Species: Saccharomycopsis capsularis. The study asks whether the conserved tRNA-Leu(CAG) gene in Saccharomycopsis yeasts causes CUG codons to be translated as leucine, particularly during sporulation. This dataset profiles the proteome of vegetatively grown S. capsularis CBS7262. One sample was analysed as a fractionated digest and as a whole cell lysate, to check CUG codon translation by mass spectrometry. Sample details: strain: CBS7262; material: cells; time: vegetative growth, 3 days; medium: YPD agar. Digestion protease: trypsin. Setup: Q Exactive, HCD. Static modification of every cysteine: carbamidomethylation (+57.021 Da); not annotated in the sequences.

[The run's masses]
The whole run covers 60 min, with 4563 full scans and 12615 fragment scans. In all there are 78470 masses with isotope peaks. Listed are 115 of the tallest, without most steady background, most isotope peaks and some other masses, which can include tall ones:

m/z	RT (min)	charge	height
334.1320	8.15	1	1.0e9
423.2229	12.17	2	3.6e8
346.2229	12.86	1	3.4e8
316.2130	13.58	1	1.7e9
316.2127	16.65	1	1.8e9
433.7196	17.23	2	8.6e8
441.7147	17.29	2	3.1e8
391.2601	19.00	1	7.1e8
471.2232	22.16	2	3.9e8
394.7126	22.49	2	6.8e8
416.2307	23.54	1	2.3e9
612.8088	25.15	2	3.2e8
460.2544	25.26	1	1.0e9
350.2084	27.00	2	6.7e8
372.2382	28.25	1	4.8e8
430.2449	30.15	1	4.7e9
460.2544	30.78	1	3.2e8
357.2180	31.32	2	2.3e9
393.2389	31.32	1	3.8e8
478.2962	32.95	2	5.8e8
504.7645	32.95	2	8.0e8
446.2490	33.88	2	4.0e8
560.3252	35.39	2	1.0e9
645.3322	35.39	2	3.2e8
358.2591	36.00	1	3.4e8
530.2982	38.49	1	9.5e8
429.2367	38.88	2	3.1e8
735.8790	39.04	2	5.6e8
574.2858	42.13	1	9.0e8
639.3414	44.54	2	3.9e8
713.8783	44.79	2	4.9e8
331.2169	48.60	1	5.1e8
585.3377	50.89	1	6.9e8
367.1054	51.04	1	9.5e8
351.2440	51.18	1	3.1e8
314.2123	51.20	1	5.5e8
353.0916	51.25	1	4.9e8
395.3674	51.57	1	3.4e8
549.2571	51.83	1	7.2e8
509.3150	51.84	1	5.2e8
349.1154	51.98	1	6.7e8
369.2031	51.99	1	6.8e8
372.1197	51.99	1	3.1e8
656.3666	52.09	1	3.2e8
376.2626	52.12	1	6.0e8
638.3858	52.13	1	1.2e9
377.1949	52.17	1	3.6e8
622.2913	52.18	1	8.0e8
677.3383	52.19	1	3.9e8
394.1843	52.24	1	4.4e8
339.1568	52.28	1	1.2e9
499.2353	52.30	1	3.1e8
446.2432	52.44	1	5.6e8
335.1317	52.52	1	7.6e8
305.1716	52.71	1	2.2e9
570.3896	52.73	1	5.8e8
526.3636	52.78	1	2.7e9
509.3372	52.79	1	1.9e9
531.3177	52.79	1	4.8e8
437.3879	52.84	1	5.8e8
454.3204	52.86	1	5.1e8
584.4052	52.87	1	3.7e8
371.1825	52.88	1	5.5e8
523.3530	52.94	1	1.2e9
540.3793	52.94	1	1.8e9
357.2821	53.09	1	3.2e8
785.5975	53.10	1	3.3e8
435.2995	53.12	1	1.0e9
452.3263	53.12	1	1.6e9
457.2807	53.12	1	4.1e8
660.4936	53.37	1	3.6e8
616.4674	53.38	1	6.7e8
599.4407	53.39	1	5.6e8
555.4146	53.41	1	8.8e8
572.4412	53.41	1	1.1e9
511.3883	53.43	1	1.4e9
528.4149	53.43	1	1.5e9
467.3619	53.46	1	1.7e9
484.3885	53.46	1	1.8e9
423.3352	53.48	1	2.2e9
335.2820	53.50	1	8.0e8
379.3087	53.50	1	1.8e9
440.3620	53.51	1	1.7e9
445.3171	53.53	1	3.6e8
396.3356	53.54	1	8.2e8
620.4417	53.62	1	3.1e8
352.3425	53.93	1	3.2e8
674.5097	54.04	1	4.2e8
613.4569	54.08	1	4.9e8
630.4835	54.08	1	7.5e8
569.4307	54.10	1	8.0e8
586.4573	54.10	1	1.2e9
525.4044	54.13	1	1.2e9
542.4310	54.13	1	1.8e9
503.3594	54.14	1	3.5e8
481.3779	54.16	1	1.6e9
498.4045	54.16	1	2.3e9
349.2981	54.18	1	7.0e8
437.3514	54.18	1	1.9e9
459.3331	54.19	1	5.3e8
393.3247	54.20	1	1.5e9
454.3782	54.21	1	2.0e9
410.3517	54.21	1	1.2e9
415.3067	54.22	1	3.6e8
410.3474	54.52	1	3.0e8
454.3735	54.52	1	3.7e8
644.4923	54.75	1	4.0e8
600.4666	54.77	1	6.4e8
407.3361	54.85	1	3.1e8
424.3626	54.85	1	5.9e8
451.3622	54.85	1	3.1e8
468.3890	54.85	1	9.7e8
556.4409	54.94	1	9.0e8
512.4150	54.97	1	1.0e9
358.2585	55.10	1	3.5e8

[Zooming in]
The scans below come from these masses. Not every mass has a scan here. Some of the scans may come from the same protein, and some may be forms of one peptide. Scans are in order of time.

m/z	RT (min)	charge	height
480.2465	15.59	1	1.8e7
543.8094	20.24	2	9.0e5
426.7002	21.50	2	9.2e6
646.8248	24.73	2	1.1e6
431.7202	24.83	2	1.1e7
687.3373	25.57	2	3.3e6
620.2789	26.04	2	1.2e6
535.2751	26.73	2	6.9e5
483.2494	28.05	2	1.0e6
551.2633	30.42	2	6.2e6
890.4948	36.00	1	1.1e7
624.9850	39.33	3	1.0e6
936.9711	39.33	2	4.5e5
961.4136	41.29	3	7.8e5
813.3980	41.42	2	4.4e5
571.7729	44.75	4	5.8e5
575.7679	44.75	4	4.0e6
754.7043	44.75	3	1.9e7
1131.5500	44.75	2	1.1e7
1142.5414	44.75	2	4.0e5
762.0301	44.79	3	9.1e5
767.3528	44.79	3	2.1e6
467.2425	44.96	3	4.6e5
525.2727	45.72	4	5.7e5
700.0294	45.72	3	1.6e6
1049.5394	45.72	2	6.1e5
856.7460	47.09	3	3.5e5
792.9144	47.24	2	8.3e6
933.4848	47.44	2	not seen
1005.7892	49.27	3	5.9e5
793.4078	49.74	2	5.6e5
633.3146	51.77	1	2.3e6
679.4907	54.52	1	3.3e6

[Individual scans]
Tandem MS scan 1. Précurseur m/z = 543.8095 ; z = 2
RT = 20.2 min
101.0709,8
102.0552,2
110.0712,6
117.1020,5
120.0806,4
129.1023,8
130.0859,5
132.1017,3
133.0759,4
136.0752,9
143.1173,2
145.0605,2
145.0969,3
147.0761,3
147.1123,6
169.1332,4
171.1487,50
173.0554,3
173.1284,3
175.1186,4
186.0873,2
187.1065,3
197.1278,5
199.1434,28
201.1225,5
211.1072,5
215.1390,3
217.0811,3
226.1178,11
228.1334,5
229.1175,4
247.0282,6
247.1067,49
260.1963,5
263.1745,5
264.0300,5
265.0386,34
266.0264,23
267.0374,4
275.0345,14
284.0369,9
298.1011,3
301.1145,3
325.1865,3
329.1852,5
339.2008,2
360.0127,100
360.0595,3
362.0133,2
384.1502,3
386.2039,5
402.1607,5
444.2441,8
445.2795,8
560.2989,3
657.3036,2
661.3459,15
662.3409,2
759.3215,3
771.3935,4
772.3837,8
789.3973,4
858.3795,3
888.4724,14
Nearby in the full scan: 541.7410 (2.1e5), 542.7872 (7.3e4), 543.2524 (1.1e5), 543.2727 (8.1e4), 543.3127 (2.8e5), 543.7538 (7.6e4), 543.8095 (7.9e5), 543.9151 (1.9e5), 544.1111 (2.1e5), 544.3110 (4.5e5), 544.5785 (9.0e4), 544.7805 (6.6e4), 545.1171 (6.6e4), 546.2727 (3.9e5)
Match: VVVQTDGQLK (0.99)
Source protein: Glutamate synthase [NADH] (DASC09_052970, A0AAV5QU99, Saccharomycopsis crataegensis)
Interpreted peaks: [(147.1123, "y1 +K"), (260.1963, "y2 +L"), (445.2795, "y4 +GQ"), (560.2989, "y5 +D"), (661.3459, "y6 +T"), (789.3973, "y7 +Q"), (888.4724, "y8 +V"), (199.1434, "b2 +VV"), (129.1023, "y1-H2O"), (130.0859, "y1-NH3"), (771.3935, "y7-H2O"), (772.3837, "y7-NH3"), (386.2039, "y7-H2O^2"), (171.1487, "a2"), (301.1145, "internal-DGQ"), (402.1607, "internal-QTDG"), (101.0709, "imm. Q")]

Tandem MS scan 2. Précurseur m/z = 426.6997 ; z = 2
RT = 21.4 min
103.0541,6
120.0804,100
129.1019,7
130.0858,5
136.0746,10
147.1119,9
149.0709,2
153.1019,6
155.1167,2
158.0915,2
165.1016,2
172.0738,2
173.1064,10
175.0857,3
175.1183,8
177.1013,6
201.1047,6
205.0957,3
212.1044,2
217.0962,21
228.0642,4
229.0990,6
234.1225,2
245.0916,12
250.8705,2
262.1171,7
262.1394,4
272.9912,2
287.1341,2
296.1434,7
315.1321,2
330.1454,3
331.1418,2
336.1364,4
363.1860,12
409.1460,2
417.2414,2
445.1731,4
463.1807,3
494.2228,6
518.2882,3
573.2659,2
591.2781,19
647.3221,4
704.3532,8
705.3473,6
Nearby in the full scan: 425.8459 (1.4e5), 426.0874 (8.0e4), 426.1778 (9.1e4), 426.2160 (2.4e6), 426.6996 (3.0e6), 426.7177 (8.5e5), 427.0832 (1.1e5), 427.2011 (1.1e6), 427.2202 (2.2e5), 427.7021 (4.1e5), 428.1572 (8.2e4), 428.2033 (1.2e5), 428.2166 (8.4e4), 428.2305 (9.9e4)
Match: FNPMTDK (0.98)
Source protein: Aconitate hydratase, mitochondrial (DASC09_030410, A0AAV5QMB7, Saccharomycopsis crataegensis)
Interpreted peaks: [(147.1119, "y1 +K"), (262.1394, "y2 +D"), (363.1860, "y3 +T"), (494.2228, "y4 +M"), (591.2781, "y5 +P"), (296.1434, "y5^2"), (262.1171, "b2 +FN"), (129.1019, "y1-H2O"), (130.0858, "y1-NH3"), (573.2659, "y5-H2O"), (287.1341, "y5-H2O^2"), (245.0916, "b2-NH3"), (234.1225, "a2"), (201.1047, "internal-PM-CO"), (229.0990, "internal-PM"), (330.1454, "internal-PMT"), (445.1731, "internal-PMTD"), (120.0804, "imm. F")]

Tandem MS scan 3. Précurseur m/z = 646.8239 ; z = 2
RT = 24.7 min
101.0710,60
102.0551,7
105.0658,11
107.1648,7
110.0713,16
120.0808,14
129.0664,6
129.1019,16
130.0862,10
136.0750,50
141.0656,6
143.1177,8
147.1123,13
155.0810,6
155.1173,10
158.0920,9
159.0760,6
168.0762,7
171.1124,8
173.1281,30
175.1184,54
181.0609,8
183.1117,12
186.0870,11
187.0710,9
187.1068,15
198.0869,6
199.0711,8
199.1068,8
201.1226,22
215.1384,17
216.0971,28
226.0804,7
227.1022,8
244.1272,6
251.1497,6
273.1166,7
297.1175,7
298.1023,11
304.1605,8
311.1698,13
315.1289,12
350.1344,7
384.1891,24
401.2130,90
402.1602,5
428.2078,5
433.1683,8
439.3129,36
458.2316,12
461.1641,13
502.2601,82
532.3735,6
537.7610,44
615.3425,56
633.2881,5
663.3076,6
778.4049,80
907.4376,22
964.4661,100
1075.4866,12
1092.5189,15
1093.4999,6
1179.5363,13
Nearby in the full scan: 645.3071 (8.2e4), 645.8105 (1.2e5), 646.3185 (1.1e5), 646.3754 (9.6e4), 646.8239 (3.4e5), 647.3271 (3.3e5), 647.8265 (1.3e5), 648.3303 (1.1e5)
Match: LSQGEYITPER (0.99)
Source protein: Medium-chain fatty acid-CoA ligase (DASC09_053100, A0AAV5QUX7, Saccharomycopsis crataegensis)
Interpreted peaks: [(175.1184, "y1 +R"), (304.1605, "y2 +E"), (401.2130, "y3 +P"), (502.2601, "y4 +T"), (615.3425, "y5 +I"), (778.4049, "y6 +Y"), (964.4661, "y8 +GE"), (1092.5189, "y9 +Q"), (201.1226, "b2 +LS"), (158.0920, "y1-NH3"), (384.1891, "y3-NH3"), (537.7610, "y9-H2O^2"), (183.1117, "b2-H2O"), (311.1698, "b3-H2O"), (173.1281, "a2"), (159.0760, "internal-GE-CO"), (171.1124, "internal-TP-CO"), (186.0870, "internal-QG"), (187.0710, "internal-GE"), (198.0869, "internal-SQ-H2O"), (199.1068, "internal-TP"), (215.1384, "internal-IT"), (216.0971, "internal-SQ"), (227.1022, "internal-PE"), (273.1166, "internal-SQG"), (297.1175, "internal-QGE-H2O"), (315.1289, "internal-QGE"), (350.1344, "internal-GEY"), (402.1602, "internal-SQGE"), (101.0710, "imm. Q"), (102.0551, "imm. E"), (136.0750, "imm. Y")]

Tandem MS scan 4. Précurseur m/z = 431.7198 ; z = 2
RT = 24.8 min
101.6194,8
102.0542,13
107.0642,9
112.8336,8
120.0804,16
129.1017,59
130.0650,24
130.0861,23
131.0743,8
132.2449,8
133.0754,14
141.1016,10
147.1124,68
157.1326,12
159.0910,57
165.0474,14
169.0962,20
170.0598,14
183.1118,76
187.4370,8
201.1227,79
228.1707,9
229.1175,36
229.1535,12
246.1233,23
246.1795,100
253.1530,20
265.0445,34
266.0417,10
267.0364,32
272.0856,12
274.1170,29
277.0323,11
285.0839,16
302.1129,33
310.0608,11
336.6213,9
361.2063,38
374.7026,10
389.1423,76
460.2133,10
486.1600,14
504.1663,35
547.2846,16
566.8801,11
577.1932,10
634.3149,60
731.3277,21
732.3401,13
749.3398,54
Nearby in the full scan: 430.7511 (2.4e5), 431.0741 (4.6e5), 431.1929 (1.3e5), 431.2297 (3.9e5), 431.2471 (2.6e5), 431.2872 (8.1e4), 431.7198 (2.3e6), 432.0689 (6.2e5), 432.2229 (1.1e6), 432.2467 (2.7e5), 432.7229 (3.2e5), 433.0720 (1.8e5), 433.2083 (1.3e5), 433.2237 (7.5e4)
Match: LDSWDVK (0.99)
Source protein: a variant or close relative of Acetyl-CoA hydrolase (DASC09_011680, A0AAV5QG76, Saccharomycopsis crataegensis)
Interpreted peaks: [(147.1124, "y1 +K"), (246.1795, "y2 +V"), (361.2063, "y3 +D"), (547.2846, "y4 +W"), (634.3149, "y5 +S"), (749.3398, "y6 +D"), (229.1175, "b2 +LD"), (129.1017, "y1-H2O"), (130.0861, "y1-NH3"), (228.1707, "y2-H2O"), (229.1535, "y2-NH3"), (731.3277, "y6-H2O"), (201.1227, "a2"), (246.1233, "internal-SW-CO"), (274.1170, "internal-SW"), (302.1129, "internal-WD"), (389.1423, "internal-DSW"), (504.1663, "internal-DSWD"), (159.0910, "imm. W")]

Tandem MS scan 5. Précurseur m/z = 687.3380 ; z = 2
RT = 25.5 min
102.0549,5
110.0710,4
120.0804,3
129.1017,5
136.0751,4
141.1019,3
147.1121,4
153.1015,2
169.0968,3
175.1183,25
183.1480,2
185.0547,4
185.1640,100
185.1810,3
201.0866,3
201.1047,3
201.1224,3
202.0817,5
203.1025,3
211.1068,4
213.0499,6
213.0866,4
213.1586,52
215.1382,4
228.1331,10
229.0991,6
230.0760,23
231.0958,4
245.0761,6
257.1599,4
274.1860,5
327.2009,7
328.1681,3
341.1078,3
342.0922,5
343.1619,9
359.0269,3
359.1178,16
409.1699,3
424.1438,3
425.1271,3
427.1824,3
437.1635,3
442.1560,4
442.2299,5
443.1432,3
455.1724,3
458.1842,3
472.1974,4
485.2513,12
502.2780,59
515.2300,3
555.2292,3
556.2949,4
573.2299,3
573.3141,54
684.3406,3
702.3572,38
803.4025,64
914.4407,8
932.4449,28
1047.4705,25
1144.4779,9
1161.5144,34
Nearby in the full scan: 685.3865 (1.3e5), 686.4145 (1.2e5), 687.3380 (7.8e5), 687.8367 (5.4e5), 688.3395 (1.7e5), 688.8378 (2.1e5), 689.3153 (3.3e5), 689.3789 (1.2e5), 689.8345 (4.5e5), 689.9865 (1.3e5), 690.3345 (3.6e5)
Match: VLNDESE[Methyl]APMVR (0.20); or VLNDE[Methyl]SEAPMVR (0.05); or none of these (0.75)
Source protein: Deoxyhypusine hydroxylase (LIA1, A0AAV5QVH5, Saccharomycopsis crataegensis), if the peptide is right
Interpreted peaks (first sequence): [(175.1183, "y1 +R"), (274.1860, "y2 +V"), (502.2780, "y4 +PM"), (573.3141, "y5 +A"), (803.4025, "y7 +SE[Methyl]"), (932.4449, "y8 +E"), (1047.4705, "y9 +D"), (1161.5144, "y10 +N"), (213.1586, "b2 +VL"), (327.2009, "b3 +N"), (442.2299, "b4 +D"), (257.1599, "y2-NH3"), (485.2513, "y4-NH3"), (914.4407, "y8-H2O"), (515.2300, "y9-H2O^2"), (1144.4779, "y10-NH3"), (185.1640, "a2"), (141.1019, "internal-AP-CO"), (169.0968, "internal-AP"), (201.1047, "internal-PM-CO"), (202.0817, "internal-ND-CO"), (203.1025, "internal-SE[Methyl]-CO"), (213.0866, "internal-SE[Methyl]-H2O"), (228.1331, "internal-LN"), (229.0991, "internal-PM"), (230.0760, "internal-ND"), (231.0958, "internal-SE[Methyl]"), (245.0761, "internal-DE"), (328.1681, "internal-PMV"), (341.1078, "internal-NDE-H2O"), (343.1619, "internal-LND"), (359.1178, "internal-NDE"), (102.0549, "imm. E")]

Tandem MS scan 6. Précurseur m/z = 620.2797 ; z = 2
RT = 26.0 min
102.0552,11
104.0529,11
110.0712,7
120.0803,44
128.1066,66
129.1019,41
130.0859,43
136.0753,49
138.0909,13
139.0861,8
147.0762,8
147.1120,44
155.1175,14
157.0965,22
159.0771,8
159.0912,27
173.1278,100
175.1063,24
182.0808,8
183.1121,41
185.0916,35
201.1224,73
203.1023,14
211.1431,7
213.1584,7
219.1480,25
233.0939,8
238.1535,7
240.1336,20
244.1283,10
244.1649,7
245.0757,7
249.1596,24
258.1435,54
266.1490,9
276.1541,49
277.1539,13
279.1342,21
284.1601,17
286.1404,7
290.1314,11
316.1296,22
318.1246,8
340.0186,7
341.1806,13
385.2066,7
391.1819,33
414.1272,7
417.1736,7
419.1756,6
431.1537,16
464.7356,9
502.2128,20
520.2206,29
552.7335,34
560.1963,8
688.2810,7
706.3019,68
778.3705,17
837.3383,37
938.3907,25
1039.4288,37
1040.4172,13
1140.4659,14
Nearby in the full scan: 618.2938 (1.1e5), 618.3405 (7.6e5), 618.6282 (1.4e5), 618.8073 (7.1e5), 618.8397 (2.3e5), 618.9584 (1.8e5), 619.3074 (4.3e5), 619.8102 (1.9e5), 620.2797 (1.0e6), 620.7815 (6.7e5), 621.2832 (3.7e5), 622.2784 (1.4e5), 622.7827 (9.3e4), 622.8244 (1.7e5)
Match: VTTTMWEDEK (0.99)
Source protein: Sok2 protein (DASC09_022350, A0AAV5QKM6, Saccharomycopsis crataegensis)
Interpreted peaks: [(147.1120, "y1 +K"), (276.1541, "y2 +E"), (391.1819, "y3 +D"), (520.2206, "y4 +E"), (706.3019, "y5 +W"), (837.3383, "y6 +M"), (419.1756, "y6^2"), (938.3907, "y7 +T"), (1039.4288, "y8 +T"), (1140.4659, "y9 +T"), (201.1224, "b2 +VT"), (129.1019, "y1-H2O"), (130.0859, "y1-NH3"), (258.1435, "y2-H2O"), (502.2128, "y4-H2O"), (688.2810, "y5-H2O"), (183.1121, "b2-H2O"), (284.1601, "b3-H2O"), (385.2066, "b4-H2O"), (173.1278, "a2"), (175.1063, "internal-TT-CO"), (185.0916, "internal-TT-H2O"), (203.1023, "internal-TT"), (233.0939, "internal-TM"), (245.0757, "internal-ED"), (290.1314, "internal-MW-CO"), (316.1296, "internal-WE"), (318.1246, "internal-MW"), (431.1537, "internal-WED"), (560.1963, "internal-WEDE"), (102.0552, "imm. E"), (104.0529, "imm. M"), (159.0912, "imm. W")]

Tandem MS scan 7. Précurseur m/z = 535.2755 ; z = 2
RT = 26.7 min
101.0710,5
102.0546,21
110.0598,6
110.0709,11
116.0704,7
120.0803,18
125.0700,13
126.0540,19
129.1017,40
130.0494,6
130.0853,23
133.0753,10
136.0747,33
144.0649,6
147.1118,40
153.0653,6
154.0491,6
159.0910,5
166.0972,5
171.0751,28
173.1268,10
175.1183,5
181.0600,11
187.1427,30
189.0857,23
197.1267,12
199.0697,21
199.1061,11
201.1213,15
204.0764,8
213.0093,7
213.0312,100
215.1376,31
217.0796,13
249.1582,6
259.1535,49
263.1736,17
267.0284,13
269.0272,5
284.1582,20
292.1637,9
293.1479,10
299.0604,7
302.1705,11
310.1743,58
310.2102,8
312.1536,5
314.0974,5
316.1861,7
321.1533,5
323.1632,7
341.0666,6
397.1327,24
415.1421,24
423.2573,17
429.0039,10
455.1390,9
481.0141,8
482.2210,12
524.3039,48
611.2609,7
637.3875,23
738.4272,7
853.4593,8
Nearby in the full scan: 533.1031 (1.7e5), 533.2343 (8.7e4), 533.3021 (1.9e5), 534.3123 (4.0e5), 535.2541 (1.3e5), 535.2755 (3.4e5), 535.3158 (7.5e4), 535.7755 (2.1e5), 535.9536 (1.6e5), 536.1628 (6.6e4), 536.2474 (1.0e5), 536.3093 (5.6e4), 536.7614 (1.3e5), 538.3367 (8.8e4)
Match: ESDTITLYK (0.99)
Source protein: Exportin (DASC09_057780, A0AAV5QUM4, Saccharomycopsis crataegensis)
Interpreted peaks: [(147.1118, "y1 +K"), (310.1743, "y2 +Y"), (423.2573, "y3 +L"), (524.3039, "y4 +T"), (637.3875, "y5 +I"), (738.4272, "y6 +T"), (853.4593, "y7 +D"), (217.0796, "b2 +ES"), (129.1017, "y1-H2O"), (130.0853, "y1-NH3"), (292.1637, "y2-H2O"), (293.1479, "y2-NH3"), (199.0697, "b2-H2O"), (314.0974, "b3-H2O"), (415.1421, "b4-H2O"), (102.0546, "a1"), (189.0857, "a2"), (316.1861, "internal-TIT"), (136.0747, "imm. Y")]

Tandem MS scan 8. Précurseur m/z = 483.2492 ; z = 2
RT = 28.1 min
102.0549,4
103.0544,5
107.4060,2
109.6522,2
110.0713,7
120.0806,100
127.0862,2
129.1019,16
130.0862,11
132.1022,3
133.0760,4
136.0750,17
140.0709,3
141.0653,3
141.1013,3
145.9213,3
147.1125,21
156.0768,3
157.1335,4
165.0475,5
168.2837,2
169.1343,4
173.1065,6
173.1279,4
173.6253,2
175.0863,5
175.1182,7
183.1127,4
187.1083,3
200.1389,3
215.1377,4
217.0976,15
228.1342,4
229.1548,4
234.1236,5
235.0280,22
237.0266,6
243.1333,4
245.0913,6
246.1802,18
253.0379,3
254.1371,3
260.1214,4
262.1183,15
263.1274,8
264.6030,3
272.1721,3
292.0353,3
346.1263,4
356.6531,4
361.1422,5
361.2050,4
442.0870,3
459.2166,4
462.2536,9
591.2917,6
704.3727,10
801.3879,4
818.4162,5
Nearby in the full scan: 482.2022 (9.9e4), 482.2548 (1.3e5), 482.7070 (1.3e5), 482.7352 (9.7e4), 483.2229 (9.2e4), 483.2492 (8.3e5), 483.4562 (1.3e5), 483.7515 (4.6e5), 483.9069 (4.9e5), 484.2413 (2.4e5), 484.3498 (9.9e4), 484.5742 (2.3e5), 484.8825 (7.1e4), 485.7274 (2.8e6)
Match: FNLETDVK (0.99)
Source protein: M-AAA protease subunit (DASC09_030380, A0AAV5QNH4, Saccharomycopsis crataegensis)
Interpreted peaks: [(147.1125, "y1 +K"), (246.1802, "y2 +V"), (361.2050, "y3 +D"), (462.2536, "y4 +T"), (591.2917, "y5 +E"), (704.3727, "y6 +L"), (818.4162, "y7 +N"), (262.1183, "b2 +FN"), (129.1019, "y1-H2O"), (130.0862, "y1-NH3"), (229.1548, "y2-NH3"), (245.0913, "b2-NH3"), (801.3879, "b7-H2O"), (234.1236, "a2"), (200.1389, "internal-NL-CO"), (215.1377, "internal-LE-CO"), (228.1342, "internal-NL"), (243.1333, "internal-LE"), (102.0549, "imm. E"), (120.0806, "imm. F")]

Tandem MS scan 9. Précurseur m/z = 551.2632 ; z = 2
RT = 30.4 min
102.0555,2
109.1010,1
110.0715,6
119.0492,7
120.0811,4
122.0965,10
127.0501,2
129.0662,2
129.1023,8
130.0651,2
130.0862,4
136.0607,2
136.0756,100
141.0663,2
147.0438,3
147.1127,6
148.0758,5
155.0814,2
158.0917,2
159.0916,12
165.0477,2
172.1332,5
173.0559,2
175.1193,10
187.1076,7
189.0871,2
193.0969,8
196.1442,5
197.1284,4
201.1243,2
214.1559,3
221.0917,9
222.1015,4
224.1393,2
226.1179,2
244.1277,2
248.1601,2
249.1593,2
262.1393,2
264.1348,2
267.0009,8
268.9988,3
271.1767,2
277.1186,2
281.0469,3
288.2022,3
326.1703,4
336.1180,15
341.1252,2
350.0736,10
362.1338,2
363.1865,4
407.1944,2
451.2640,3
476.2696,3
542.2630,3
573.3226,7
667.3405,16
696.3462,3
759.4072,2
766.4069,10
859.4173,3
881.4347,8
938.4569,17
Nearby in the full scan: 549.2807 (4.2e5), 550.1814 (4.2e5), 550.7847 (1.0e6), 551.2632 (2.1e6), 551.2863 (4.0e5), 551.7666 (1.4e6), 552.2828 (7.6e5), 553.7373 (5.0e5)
Match: unidentified

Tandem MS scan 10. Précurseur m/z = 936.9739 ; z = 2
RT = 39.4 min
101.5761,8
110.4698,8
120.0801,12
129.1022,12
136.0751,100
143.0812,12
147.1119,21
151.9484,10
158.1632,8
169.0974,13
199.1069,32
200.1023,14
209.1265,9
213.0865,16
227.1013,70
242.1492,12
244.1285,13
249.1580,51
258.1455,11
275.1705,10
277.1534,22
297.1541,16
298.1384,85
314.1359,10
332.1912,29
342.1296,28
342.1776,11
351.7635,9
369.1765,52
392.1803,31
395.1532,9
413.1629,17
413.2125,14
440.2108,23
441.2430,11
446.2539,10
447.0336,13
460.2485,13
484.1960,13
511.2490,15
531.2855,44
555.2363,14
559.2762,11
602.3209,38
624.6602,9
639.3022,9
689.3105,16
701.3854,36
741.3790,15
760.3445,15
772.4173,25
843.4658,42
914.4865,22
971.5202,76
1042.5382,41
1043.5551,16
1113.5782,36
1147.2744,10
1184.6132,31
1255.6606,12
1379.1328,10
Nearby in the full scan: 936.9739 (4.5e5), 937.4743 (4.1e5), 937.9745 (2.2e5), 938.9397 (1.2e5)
Match: YLDPEAAAAGAAAVAAQGQK (0.99)
Source protein: phosphoglycerate mutase (2,3-diphosphoglycerate-dependent) (DASC09_027150, A0AAV5QM16, Saccharomycopsis crataegensis)
Interpreted peaks: [(147.1119, "y1 +K"), (275.1705, "y2 +Q"), (332.1912, "y3 +G"), (460.2485, "y4 +Q"), (531.2855, "y5 +A"), (602.3209, "y6 +A"), (701.3854, "y7 +V"), (772.4173, "y8 +A"), (843.4658, "y9 +A"), (914.4865, "y10 +A"), (971.5202, "y11 +G"), (1113.5782, "y13 +AA"), (1255.6606, "y15 +AA"), (741.3790, "y17^2 +PE"), (277.1534, "b2 +YL"), (392.1803, "b3 +D"), (689.3105, "b6 +PEA"), (760.3445, "b7 +A"), (129.1022, "y1-H2O"), (258.1455, "y2-NH3"), (249.1580, "a2"), (143.0812, "internal-AA"), (199.1069, "internal-PE-CO"), (200.1023, "internal-AQ"), (213.0865, "internal-DP"), (227.1013, "internal-PE"), (242.1492, "internal-AAV"), (298.1384, "internal-PEA"), (342.1296, "internal-DPE"), (369.1765, "internal-PEAA"), (413.1629, "internal-DPEA"), (440.2108, "internal-PEAAA"), (511.2490, "internal-PEAAAA"), (136.0751, "imm. Y")]

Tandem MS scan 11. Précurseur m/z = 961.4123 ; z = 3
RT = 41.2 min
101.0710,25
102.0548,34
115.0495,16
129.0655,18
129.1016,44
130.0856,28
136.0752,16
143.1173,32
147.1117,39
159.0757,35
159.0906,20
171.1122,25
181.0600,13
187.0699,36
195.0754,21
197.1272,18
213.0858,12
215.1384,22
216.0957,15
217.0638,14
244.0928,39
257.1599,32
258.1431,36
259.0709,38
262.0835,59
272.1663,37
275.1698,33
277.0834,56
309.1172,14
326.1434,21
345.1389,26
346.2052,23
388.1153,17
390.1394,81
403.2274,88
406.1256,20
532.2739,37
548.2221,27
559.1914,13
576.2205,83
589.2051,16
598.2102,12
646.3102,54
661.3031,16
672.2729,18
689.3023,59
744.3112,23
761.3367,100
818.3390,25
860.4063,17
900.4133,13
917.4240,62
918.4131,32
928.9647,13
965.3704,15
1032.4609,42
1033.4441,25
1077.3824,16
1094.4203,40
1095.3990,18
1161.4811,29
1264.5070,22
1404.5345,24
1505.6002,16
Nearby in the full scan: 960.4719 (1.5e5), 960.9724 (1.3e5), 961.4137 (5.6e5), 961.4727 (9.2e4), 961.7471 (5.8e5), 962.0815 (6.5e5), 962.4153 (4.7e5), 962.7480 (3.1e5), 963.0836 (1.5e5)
Match: unidentified

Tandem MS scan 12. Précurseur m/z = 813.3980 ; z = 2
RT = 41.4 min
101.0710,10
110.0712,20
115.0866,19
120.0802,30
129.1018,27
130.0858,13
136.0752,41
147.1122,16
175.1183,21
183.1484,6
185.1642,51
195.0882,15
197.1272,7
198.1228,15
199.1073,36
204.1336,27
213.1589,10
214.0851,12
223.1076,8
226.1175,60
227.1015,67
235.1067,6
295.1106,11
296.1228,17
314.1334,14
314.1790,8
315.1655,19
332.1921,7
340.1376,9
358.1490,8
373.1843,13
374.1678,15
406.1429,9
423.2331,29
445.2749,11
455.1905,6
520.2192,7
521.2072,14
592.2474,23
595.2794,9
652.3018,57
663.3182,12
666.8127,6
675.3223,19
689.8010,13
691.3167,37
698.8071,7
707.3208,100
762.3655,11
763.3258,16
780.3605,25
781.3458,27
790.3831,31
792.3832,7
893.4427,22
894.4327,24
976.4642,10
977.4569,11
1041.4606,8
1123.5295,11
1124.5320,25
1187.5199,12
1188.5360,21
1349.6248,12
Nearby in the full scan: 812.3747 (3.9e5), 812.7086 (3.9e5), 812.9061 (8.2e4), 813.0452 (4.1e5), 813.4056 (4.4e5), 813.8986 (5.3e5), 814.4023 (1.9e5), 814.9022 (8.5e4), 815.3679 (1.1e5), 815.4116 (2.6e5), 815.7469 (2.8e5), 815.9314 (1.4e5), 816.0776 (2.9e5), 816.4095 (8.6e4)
Match: VIPQFM[Oxidation]LQ[Deamidated]GGDFTR (0.95)
Source protein: Peptidyl-prolyl cis-trans isomerase (DASC09_021490, A0AAV5QJB2, Saccharomycopsis crataegensis)
Interpreted peaks: [(175.1183, "y1 +R"), (423.2331, "y3 +FT"), (595.2794, "y5 +GD"), (652.3018, "y6 +G"), (781.3458, "y7 +Q[Deamidated]"), (894.4327, "y8 +L"), (1041.4606, "y9 +M[Oxidation]"), (1188.5360, "y10 +F"), (707.3208, "y12^2 +PQ"), (213.1589, "b2 +VI"), (763.3258, "y7-H2O"), (1124.5320, "y10-CH4SO"), (675.3223, "y12-CH4SO^2"), (698.8071, "y12-NH3^2"), (185.1642, "a2"), (373.1843, "internal-PQF"), (520.2192, "internal-PQFM[Oxidation]"), (101.0710, "imm. Q"), (120.0802, "imm. F")]

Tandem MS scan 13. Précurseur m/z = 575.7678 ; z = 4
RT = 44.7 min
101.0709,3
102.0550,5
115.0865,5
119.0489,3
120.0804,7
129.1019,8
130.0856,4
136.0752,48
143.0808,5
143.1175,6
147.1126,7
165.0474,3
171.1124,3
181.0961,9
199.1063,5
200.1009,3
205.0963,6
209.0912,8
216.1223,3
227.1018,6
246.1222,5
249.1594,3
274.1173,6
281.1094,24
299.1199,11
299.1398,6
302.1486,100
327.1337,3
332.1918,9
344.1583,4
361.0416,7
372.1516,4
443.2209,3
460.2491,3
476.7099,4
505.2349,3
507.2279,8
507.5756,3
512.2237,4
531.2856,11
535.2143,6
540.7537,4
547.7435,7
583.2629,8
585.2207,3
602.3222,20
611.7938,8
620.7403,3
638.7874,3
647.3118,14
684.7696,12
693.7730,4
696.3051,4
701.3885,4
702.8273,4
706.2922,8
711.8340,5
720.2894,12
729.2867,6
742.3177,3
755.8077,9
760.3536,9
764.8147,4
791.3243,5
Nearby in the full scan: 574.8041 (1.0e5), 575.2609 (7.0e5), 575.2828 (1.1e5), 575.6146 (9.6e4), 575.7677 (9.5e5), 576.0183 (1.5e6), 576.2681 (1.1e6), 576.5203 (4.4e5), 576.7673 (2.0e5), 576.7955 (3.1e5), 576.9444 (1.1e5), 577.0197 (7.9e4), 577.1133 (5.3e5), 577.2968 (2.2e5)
Match: unidentified

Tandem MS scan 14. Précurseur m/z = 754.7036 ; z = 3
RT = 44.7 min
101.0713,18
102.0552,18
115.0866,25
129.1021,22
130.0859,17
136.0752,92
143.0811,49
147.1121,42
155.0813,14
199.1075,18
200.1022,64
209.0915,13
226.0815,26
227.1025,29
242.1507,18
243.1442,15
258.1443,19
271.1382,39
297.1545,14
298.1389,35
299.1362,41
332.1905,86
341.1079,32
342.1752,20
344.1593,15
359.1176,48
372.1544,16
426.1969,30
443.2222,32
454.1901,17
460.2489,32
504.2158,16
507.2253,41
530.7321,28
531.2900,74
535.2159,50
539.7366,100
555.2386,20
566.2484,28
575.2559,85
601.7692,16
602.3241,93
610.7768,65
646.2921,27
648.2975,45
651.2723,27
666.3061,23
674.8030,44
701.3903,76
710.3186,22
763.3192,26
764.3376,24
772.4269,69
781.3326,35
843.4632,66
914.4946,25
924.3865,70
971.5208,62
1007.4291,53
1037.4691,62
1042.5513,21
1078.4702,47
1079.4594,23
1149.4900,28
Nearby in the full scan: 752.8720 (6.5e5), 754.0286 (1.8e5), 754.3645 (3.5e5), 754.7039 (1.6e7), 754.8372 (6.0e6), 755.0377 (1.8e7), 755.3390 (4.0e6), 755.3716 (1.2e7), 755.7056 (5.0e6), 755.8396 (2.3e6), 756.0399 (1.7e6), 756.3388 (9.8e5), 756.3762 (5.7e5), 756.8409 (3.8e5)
Against scan 10, this peptide measures about 389.16 Da heavier. Shared peaks include scan 10's y4, y5, y6, y7, y8, y9, y10 and y11. Shifted by that mass: that scan's b2 to 666.3061 (b5 here), b3 to 781.3326 (b6 here), b6 to 1078.4702 (b9 here), b7 to 1149.4900 (b10 here).
Match: EPYYLDPEAAAAGAAAVAAQGQK (0.99)
Source protein: phosphoglycerate mutase (2,3-diphosphoglycerate-dependent) (DASC09_027150, A0AAV5QM16, Saccharomycopsis crataegensis)
Interpreted peaks: [(147.1121, "y1 +K"), (332.1905, "y3 +GQ"), (460.2489, "y4 +Q"), (531.2900, "y5 +A"), (602.3241, "y6 +A"), (701.3903, "y7 +V"), (772.4269, "y8 +A"), (843.4632, "y9 +A"), (914.4946, "y10 +A"), (971.5208, "y11 +G"), (1042.5513, "y12 +A"), (227.1025, "b2 +EP"), (666.3061, "b5 +YYL"), (781.3326, "b6 +D"), (1007.4291, "b8 +PE"), (1078.4702, "b9 +A"), (1149.4900, "b10 +A"), (129.1021, "y1-H2O"), (130.0859, "y1-NH3"), (258.1443, "y2-NH3"), (443.2222, "y4-NH3"), (209.0915, "b2-H2O"), (372.1544, "b3-H2O"), (535.2159, "b4-H2O"), (648.2975, "b5-H2O"), (763.3192, "b6-H2O"), (102.0552, "a1"), (199.1075, "a2"), (115.0866, "internal-AA-CO"), (143.0811, "internal-AA"), (200.1022, "internal-AQ"), (242.1507, "internal-AAV"), (271.1382, "internal-AAQ"), (298.1389, "internal-PEA"), (555.2386, "internal-YYLD"), (101.0713, "imm. Q"), (136.0752, "imm. Y")]

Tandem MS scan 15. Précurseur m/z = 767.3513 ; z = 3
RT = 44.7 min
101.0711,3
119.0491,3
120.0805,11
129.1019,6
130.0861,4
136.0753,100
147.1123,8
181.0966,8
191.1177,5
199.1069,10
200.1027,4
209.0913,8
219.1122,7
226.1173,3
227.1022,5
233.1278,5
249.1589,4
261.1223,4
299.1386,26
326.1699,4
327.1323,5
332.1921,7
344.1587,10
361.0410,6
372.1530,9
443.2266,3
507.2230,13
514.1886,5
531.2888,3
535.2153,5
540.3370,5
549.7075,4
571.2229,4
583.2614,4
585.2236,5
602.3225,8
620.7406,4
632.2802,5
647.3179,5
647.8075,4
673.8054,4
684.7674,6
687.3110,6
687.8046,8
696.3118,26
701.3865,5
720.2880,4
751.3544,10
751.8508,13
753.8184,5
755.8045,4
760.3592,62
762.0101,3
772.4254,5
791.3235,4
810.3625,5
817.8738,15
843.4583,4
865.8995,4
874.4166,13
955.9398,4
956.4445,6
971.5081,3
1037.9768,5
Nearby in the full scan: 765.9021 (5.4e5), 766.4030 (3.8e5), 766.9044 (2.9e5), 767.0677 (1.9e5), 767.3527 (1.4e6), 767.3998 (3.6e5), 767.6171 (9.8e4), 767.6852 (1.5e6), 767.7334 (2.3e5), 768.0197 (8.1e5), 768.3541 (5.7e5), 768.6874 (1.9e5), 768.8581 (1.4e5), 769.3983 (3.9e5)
Compared with scan 14, this peptide measures about 37.94 Da heavier. Shared peaks include that scan's y1, y3, y5, y6, y7, y8, y9 and y11.
Match: EPYYLDPEAAAAGAAAVAAQGQK plus a calcium ion in place of two protons (+37.947 Da), site not determined (0.90)
Source protein: phosphoglycerate mutase (2,3-diphosphoglycerate-dependent) (DASC09_027150, A0AAV5QM16, Saccharomycopsis crataegensis)
Interpreted peaks: [(147.1123, "y1 +K"), (332.1921, "y3 +GQ"), (531.2888, "y5 +AQ"), (602.3225, "y6 +A"), (701.3865, "y7 +V"), (772.4254, "y8 +A"), (843.4583, "y9 +A"), (971.5081, "y11 +GA"), (760.3592, "y17^2"), (817.8738, "y18^2 +D"), (874.4166, "y19^2 +L"), (955.9398, "y20^2 +Y"), (227.1022, "b2 +EP"), (129.1019, "y1-H2O"), (130.0861, "y1-NH3"), (443.2266, "y4-NH3"), (751.3544, "y17-H2O^2"), (751.8508, "y17-NH3^2"), (865.8995, "y19-NH3^2"), (209.0913, "b2-H2O"), (372.1530, "b3-H2O"), (535.2153, "b4-H2O"), (199.1069, "a2"), (200.1027, "internal-AQ"), (233.1278, "internal-PY-CO"), (261.1223, "internal-PY"), (299.1386, "internal-YY-CO"), (326.1699, "internal-LDP"), (327.1323, "internal-YY"), (101.0711, "imm. Q"), (136.0753, "imm. Y"), (956.4445, "y20^2 M+1")]

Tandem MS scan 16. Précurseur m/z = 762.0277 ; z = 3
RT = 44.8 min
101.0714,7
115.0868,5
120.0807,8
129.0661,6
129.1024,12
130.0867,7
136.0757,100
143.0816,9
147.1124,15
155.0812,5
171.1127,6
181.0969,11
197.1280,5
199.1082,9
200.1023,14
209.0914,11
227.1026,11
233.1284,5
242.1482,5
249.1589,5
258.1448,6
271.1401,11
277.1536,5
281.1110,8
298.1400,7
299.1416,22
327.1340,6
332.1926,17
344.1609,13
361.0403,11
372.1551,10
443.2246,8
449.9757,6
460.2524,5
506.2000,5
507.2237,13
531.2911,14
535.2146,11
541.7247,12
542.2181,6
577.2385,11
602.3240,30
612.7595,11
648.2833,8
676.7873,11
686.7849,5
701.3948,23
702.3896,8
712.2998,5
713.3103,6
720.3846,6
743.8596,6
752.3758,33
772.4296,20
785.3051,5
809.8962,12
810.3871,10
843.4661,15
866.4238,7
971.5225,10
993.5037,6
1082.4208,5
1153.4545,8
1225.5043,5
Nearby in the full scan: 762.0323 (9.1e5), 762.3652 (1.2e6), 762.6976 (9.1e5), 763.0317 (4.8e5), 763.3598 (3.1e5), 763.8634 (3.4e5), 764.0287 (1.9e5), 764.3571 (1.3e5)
Compared with scan 14, the neutral mass is about 21.97 Da heavier. Recurring here: that scan's y3, y4, y5, y6, y7, y8, y9 and y11.
Match: EPYYLDPEAAAAGAAAVAAQGQK with a sodium ion in place of a proton (+21.982 Da) (unlocalised) (0.90)
Source protein: phosphoglycerate mutase (2,3-diphosphoglycerate-dependent) (DASC09_027150, A0AAV5QM16, Saccharomycopsis crataegensis)
Interpreted peaks: [(147.1124, "y1 +K"), (332.1926, "y3 +GQ"), (460.2524, "y4 +Q"), (531.2911, "y5 +A"), (602.3240, "y6 +A"), (701.3948, "y7 +V"), (772.4296, "y8 +A"), (843.4661, "y9 +A"), (971.5225, "y11 +GA"), (752.3758, "y17^2"), (809.8962, "y18^2 +D"), (866.4238, "y19^2 +L"), (227.1026, "b2 +EP"), (129.1024, "y1-H2O"), (130.0867, "y1-NH3"), (258.1448, "y2-NH3"), (443.2246, "y4-NH3"), (743.8596, "y17-NH3^2"), (209.0914, "b2-H2O"), (372.1551, "b3-H2O"), (535.2146, "b4-H2O"), (199.1082, "a2"), (115.0868, "internal-AA-CO"), (129.0661, "internal-AG"), (143.0816, "internal-AA"), (171.1127, "internal-AV"), (200.1023, "internal-AQ"), (242.1482, "internal-AAV"), (249.1589, "internal-YL-CO"), (271.1401, "internal-AAQ"), (277.1536, "internal-YL"), (327.1340, "internal-YY"), (101.0714, "imm. Q"), (136.0757, "imm. Y")]

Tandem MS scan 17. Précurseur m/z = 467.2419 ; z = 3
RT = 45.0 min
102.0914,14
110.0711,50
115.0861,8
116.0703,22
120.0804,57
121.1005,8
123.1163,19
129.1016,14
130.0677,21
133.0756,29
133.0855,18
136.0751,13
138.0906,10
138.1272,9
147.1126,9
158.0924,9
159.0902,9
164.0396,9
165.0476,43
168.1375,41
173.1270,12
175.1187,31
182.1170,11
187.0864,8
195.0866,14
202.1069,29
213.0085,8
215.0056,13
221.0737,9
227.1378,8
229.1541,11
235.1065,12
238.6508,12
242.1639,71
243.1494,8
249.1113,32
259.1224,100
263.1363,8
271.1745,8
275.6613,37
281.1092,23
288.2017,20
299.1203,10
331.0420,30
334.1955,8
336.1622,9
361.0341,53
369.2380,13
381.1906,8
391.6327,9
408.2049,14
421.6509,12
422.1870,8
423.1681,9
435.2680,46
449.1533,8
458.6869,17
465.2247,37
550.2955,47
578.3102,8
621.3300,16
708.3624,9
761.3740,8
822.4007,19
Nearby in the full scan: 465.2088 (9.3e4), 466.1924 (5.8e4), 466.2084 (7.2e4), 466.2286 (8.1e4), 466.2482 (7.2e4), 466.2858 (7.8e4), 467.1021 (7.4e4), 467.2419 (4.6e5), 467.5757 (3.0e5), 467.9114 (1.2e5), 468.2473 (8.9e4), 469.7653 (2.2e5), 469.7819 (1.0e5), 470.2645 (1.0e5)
Match: [Delta:H(2)C(2)]-MLHGIGGSADFLR (0.85); or none of these (0.15)
Source protein: a variant or close relative of Acetyl-CoA hydrolase (DASC09_011680, A0AAV5QG76, Saccharomycopsis crataegensis)
Interpreted peaks: [(175.1187, "y1 +R"), (288.2017, "y2 +L"), (435.2680, "y3 +F"), (550.2955, "y4 +D"), (621.3300, "y5 +A"), (708.3624, "y6 +S"), (822.4007, "y8 +GG"), (408.2049, "b3 +[Delta:H(2)C(2)]-MLH"), (465.2247, "b4 +G"), (578.3102, "b5 +I"), (158.0924, "y1-NH3"), (271.1745, "y2-NH3"), (761.3740, "b8-H2O"), (381.1906, "b8-H2O^2"), (130.0677, "a1"), (243.1494, "a2"), (110.0711, "imm. H"), (120.0804, "imm. F")]

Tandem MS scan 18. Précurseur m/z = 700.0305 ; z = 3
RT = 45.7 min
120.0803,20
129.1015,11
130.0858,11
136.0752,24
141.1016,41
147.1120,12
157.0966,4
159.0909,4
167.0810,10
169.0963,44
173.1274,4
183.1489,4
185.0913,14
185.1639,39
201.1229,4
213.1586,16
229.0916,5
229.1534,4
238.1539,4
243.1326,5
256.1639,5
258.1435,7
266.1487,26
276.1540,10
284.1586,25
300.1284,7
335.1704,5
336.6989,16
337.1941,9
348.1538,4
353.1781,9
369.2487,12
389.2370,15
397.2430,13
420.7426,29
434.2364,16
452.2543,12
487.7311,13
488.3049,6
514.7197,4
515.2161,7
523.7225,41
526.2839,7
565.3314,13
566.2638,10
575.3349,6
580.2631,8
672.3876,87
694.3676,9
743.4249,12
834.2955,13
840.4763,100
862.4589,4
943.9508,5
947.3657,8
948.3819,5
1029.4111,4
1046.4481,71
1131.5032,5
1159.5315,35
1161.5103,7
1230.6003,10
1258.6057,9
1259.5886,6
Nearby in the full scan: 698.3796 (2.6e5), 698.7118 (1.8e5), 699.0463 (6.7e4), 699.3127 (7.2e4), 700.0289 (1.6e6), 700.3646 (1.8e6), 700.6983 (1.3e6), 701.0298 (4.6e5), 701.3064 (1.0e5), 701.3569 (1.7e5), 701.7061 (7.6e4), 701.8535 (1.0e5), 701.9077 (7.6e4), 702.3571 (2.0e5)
Match: VLNNAFSYDLVPAPSVIEK + a sodium ion in place of a proton (+21.982 Da) (site open) (0.90)
Source protein: Cytochrome c oxidase subunit 6, mitochondrial (DASC09_018970, A0AAV5QIE4, Saccharomycopsis crataegensis)
Interpreted peaks: [(147.1120, "y1 +K"), (276.1540, "y2 +E"), (389.2370, "y3 +I"), (488.3049, "y4 +V"), (575.3349, "y5 +S"), (672.3876, "y6 +P"), (336.6989, "y6^2"), (743.4249, "y7 +A"), (840.4763, "y8 +P"), (420.7426, "y8^2"), (213.1586, "b2 +VL"), (1046.4481, "b9"), (1159.5315, "b10 +L"), (1258.6057, "b11 +V"), (129.1015, "y1-H2O"), (130.0858, "y1-NH3"), (258.1435, "y2-H2O"), (185.1639, "a2"), (1230.6003, "a11"), (141.1016, "internal-PA-CO"), (157.0966, "internal-PS-CO"), (167.0810, "internal-PS-H2O"), (169.0963, "internal-PA"), (185.0913, "internal-PS"), (229.0916, "internal-NN"), (243.1326, "internal-IE"), (266.1487, "internal-PAP"), (284.1586, "internal-PSV"), (300.1284, "internal-NNA"), (353.1781, "internal-PAPS"), (397.2430, "internal-PSVI"), (526.2839, "internal-PSVIE"), (565.3314, "internal-PAPSVI"), (120.0803, "imm. F"), (136.0752, "imm. Y")]

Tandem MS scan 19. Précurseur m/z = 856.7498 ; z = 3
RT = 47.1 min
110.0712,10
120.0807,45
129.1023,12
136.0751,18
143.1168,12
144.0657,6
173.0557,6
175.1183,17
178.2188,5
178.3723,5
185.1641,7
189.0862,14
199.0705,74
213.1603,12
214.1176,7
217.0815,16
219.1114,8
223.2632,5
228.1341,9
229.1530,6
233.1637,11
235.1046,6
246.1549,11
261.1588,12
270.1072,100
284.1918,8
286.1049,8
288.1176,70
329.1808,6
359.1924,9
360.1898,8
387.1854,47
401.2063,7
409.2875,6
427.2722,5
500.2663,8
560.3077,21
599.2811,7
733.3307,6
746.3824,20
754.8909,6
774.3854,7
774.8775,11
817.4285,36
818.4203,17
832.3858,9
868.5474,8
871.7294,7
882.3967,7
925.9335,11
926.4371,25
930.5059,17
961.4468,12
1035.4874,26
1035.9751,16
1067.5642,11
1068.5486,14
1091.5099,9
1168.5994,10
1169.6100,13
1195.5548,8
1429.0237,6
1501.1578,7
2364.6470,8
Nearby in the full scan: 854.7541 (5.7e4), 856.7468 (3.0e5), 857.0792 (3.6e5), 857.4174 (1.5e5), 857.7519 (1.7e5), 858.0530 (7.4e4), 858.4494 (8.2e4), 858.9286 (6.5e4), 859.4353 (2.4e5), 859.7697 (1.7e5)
Match: DAVVLFASTDSEYTHLAWTNVAR selected as M+2 (0.90)
Source protein: thioredoxin-dependent peroxiredoxin (DASC09_050550, A0AAV5QU28, Saccharomycopsis crataegensis)
Interpreted peaks: [(175.1183, "y1 +R"), (246.1549, "y2 +A"), (560.3077, "y5 +TNV"), (746.3824, "y6 +W"), (817.4285, "y7 +A"), (930.5059, "y8 +L"), (1067.5642, "y9 +H"), (1168.5994, "y10 +T"), (774.3854, "y13^2 +SEY"), (882.3967, "y15^2 +TD"), (925.9335, "y16^2 +S"), (961.4468, "y17^2 +A"), (1091.5099, "y19^2 +LF"), (110.0712, "imm. H"), (120.0807, "imm. F"), (136.0751, "imm. Y"), (926.4371, "y16^2 M+1"), (1169.6100, "y10 M+1")]

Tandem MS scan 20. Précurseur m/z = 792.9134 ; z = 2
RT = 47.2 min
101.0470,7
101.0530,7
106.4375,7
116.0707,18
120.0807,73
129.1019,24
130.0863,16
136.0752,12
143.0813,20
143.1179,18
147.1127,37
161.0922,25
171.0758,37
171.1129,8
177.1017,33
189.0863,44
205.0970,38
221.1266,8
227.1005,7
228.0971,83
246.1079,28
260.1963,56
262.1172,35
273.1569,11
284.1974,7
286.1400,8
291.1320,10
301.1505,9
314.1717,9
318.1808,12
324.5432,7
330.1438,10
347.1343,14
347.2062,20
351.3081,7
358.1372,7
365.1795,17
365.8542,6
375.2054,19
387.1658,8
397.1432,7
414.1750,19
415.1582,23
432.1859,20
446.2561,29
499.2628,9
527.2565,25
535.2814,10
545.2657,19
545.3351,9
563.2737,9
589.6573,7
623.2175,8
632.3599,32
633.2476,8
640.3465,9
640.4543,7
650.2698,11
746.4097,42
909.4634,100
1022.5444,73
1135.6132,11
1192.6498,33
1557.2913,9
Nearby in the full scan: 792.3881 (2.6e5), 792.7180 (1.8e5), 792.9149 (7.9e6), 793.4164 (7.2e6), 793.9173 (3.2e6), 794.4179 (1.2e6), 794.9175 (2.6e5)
Match: STGFGLIYNSVADLK (0.99)
Source protein: 40S ribosomal protein S24 (DASC09_046640, A0AAV5QRH9, Saccharomycopsis crataegensis)
Interpreted peaks: [(147.1127, "y1 +K"), (260.1963, "y2 +L"), (446.2561, "y4 +AD"), (545.3351, "y5 +V"), (632.3599, "y6 +S"), (746.4097, "y7 +N"), (909.4634, "y8 +Y"), (1022.5444, "y9 +I"), (1135.6132, "y10 +L"), (1192.6498, "y11 +G"), (189.0863, "b2 +ST"), (246.1079, "b3 +G"), (563.2737, "b6 +FGL"), (129.1019, "y1-H2O"), (130.0863, "y1-NH3"), (171.0758, "b2-H2O"), (228.0971, "b3-H2O"), (432.1859, "b5-H2O"), (545.2657, "b6-H2O"), (161.0922, "a2"), (535.2814, "a6"), (143.1179, "internal-GL-CO"), (171.1129, "internal-GL"), (177.1017, "internal-GF-CO"), (205.0970, "internal-GF"), (262.1172, "internal-GFG"), (284.1974, "internal-GLI"), (286.1400, "internal-VAD"), (301.1505, "internal-NSV"), (318.1808, "internal-FGL"), (120.0807, "imm. F"), (136.0752, "imm. Y")]

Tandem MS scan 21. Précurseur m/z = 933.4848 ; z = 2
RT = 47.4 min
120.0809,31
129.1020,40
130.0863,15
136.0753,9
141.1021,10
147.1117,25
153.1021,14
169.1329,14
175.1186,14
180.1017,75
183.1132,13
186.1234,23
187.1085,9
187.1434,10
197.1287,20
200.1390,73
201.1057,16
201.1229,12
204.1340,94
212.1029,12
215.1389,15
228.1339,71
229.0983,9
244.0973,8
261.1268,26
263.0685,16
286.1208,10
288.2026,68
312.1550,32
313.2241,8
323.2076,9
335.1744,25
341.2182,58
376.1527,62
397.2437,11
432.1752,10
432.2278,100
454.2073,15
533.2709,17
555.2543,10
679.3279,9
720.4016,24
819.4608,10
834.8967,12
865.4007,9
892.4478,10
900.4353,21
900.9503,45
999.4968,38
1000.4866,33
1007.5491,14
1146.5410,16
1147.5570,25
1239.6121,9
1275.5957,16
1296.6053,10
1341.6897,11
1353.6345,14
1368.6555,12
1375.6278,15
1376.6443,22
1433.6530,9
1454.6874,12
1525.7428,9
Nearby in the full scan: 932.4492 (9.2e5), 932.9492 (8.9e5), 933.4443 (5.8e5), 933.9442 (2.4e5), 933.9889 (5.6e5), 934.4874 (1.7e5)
Match: NLLATGSSDSSIGLFDLR (0.85); or none of these (0.15)
Source protein: Hat2 protein (DASC09_061250, A0AAV5QVP9, Saccharomycopsis crataegensis)
Interpreted peaks: [(175.1186, "y1 +R"), (288.2026, "y2 +L"), (720.4016, "y6"), (1007.5491, "y9 +SSI"), (1525.7428, "y15"), (228.1339, "b2 +NL"), (341.2182, "b3 +L"), (533.2709, "y4-NH3"), (323.2076, "b3-H2O"), (200.1390, "a2"), (313.2241, "a3"), (120.0809, "imm. F")]

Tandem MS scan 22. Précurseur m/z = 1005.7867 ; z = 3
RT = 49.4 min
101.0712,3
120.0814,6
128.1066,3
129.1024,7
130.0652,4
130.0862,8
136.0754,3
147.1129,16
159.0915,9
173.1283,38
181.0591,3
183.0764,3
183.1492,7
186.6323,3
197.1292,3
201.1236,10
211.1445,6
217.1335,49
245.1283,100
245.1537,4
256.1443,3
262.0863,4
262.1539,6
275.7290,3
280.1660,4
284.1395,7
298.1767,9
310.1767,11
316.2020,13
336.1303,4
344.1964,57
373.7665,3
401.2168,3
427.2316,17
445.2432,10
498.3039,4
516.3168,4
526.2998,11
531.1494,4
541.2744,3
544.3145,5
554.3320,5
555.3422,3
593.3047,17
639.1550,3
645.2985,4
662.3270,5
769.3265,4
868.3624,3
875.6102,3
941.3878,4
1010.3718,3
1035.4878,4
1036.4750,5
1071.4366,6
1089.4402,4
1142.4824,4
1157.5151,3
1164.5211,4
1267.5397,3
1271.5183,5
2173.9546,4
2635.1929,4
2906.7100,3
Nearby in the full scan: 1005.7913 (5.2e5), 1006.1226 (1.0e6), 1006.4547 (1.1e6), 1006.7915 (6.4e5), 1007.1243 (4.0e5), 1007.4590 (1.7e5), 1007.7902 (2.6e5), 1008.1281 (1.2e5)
Match: no peptide assigned

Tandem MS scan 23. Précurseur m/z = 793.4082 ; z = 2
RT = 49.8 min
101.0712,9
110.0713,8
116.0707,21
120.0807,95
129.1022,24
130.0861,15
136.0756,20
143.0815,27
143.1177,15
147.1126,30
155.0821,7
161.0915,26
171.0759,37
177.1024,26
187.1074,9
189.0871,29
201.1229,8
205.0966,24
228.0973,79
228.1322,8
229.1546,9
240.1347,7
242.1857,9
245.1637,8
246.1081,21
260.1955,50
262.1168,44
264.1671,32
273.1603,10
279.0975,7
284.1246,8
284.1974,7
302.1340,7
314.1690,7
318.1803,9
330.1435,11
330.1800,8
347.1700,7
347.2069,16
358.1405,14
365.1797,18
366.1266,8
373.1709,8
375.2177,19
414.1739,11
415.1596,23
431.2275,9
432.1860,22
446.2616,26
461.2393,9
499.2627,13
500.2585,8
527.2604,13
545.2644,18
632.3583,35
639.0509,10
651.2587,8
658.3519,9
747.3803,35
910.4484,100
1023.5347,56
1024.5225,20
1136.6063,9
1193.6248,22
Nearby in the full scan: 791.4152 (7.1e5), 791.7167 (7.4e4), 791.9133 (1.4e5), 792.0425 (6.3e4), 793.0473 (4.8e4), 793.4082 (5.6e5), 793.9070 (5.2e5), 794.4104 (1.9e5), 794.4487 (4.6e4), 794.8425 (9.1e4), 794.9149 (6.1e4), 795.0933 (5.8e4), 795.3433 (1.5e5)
Compared with scan 20, the neutral mass is about 0.99 Da heavier. The peaks in common include scan 20's b2, b3, y1, y2, y4 and y6. Moved by the same mass: that scan's y8 to 910.4484, y9 to 1023.5347, y10 to 1136.6063, y11 to 1193.6248.
Match: STGFGLIYN[Deamidated]SVADLK (0.99)
Source protein: 40S ribosomal protein S24 (DASC09_046640, A0AAV5QRH9, Saccharomycopsis crataegensis)
Interpreted peaks: [(147.1126, "y1 +K"), (260.1955, "y2 +L"), (375.2177, "y3 +D"), (446.2616, "y4 +A"), (632.3583, "y6 +SV"), (747.3803, "y7 +N[Deamidated]"), (910.4484, "y8 +Y"), (1023.5347, "y9 +I"), (1136.6063, "y10 +L"), (1193.6248, "y11 +G"), (189.0871, "b2 +ST"), (246.1081, "b3 +G"), (129.1022, "y1-H2O"), (130.0861, "y1-NH3"), (242.1857, "y2-H2O"), (171.0759, "b2-H2O"), (228.0973, "b3-H2O"), (432.1860, "b5-H2O"), (545.2644, "b6-H2O"), (658.3519, "b7-H2O"), (161.0915, "a2"), (177.1024, "internal-GF-CO"), (187.1074, "internal-SV"), (205.0966, "internal-GF"), (262.1168, "internal-GFG"), (279.0975, "internal-YN[Deamidated]"), (284.1246, "internal-N[Deamidated]SV-H2O"), (284.1974, "internal-GLI"), (302.1340, "internal-N[Deamidated]SV"), (318.1803, "internal-FGL"), (366.1266, "internal-YN[Deamidated]S"), (373.1709, "internal-N[Deamidated]SVA"), (120.0807, "imm. F"), (136.0756, "imm. Y")]

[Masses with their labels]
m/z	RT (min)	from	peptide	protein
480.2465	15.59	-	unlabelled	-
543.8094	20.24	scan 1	VVVQTDGQLK	Glutamate synthase [NADH] (A0AAV5QU99)
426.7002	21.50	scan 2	FNPMTDK	Aconitate hydratase, mitochondrial (A0AAV5QMB7)
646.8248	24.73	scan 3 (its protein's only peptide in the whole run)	LSQGEYITPER	Medium-chain fatty acid-CoA ligase (A0AAV5QUX7) (rests on one peptide)
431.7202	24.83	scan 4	LDSWDVK	a variant or close relative of Acetyl-CoA hydrolase (A0AAV5QG76)
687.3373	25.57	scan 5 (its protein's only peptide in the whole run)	VLNDESE[Methyl]APMVR (only a guess)	LIA1, if the peptide is right (rests on one peptide)
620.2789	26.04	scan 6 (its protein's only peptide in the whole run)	VTTTMWEDEK	Sok2 protein (A0AAV5QKM6) (rests on one peptide)
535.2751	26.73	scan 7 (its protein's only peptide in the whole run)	ESDTITLYK	Exportin (A0AAV5QUM4) (rests on one peptide)
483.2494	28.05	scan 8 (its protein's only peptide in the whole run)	FNLETDVK	M-AAA protease subunit (A0AAV5QNH4) (rests on one peptide)
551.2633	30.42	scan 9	unlabelled	-
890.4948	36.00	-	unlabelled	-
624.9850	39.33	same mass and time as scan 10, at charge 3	YLDPEAAAAGAAAVAAQGQK	phosphoglycerate mutase (2,3-diphosphoglycerate-dependent) (A0AAV5QM16)
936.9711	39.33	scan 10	YLDPEAAAAGAAAVAAQGQK	phosphoglycerate mutase (2,3-diphosphoglycerate-dependent) (A0AAV5QM16)
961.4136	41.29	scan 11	unlabelled	-
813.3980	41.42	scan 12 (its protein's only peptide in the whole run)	VIPQFM[Oxidation]LQ[Deamidated]GGDFTR	Peptidyl-prolyl cis-trans isomerase (A0AAV5QJB2) (rests on one peptide)
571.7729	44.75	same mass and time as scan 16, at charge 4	EPYYLDPEAAAAGAAAVAAQGQK with a sodium ion in place of a proton (+21.982 Da); the site is not settled	phosphoglycerate mutase (2,3-diphosphoglycerate-dependent) (A0AAV5QM16)
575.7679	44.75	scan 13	unlabelled	-
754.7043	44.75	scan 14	EPYYLDPEAAAAGAAAVAAQGQK	phosphoglycerate mutase (2,3-diphosphoglycerate-dependent) (A0AAV5QM16)
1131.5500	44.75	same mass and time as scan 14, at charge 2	EPYYLDPEAAAAGAAAVAAQGQK	phosphoglycerate mutase (2,3-diphosphoglycerate-dependent) (A0AAV5QM16)
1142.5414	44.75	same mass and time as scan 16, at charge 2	EPYYLDPEAAAAGAAAVAAQGQK + a sodium ion in place of a proton (+21.982 Da) (site open)	phosphoglycerate mutase (2,3-diphosphoglycerate-dependent) (A0AAV5QM16)
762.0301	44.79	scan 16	EPYYLDPEAAAAGAAAVAAQGQK and a sodium ion in place of a proton (+21.982 Da), position not fixed by the fragments	phosphoglycerate mutase (2,3-diphosphoglycerate-dependent) (A0AAV5QM16)
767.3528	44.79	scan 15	EPYYLDPEAAAAGAAAVAAQGQK, carrying a calcium ion in place of two protons (+37.947 Da) at an undetermined site	phosphoglycerate mutase (2,3-diphosphoglycerate-dependent) (A0AAV5QM16)
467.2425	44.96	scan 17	[Delta:H(2)C(2)]-MLHGIGGSADFLR	a variant or close relative of Acetyl-CoA hydrolase (A0AAV5QG76)
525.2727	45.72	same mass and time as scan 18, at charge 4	VLNNAFSYDLVPAPSVIEK with a sodium ion in place of a proton (+21.982 Da) (unlocalised)	Cytochrome c oxidase subunit 6, mitochondrial (A0AAV5QIE4)
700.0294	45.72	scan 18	VLNNAFSYDLVPAPSVIEK and a sodium ion in place of a proton (+21.982 Da), position not fixed by the fragments	Cytochrome c oxidase subunit 6, mitochondrial (A0AAV5QIE4)
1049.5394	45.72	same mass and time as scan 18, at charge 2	VLNNAFSYDLVPAPSVIEK, carrying a sodium ion in place of a proton (+21.982 Da) at an undetermined site	Cytochrome c oxidase subunit 6, mitochondrial (A0AAV5QIE4)
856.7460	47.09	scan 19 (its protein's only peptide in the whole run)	DAVVLFASTDSEYTHLAWTNVAR selected as M+2	thioredoxin-dependent peroxiredoxin (A0AAV5QU28) (rests on one peptide)
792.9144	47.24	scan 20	STGFGLIYNSVADLK	40S ribosomal protein S24 (A0AAV5QRH9)
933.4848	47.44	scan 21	NLLATGSSDSSIGLFDLR	Hat2 protein (A0AAV5QVP9)
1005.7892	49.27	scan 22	unlabelled	-
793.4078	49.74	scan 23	STGFGLIYN[Deamidated]SVADLK	40S ribosomal protein S24 (A0AAV5QRH9)
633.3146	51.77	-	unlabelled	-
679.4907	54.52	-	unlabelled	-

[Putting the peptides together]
- Scans 4 and 17: 2 peptides of Acetyl-CoA hydrolase (DASC09_011680, A0AAV5QG76, Saccharomycopsis crataegensis) or of its close relatives.
- Scans 10, 14, 15 and 16: 2 peptides of phosphoglycerate mutase (2,3-diphosphoglycerate-dependent) (DASC09_027150, A0AAV5QM16, Saccharomycopsis crataegensis). These scans cover residues 226-248 of its 249 residues.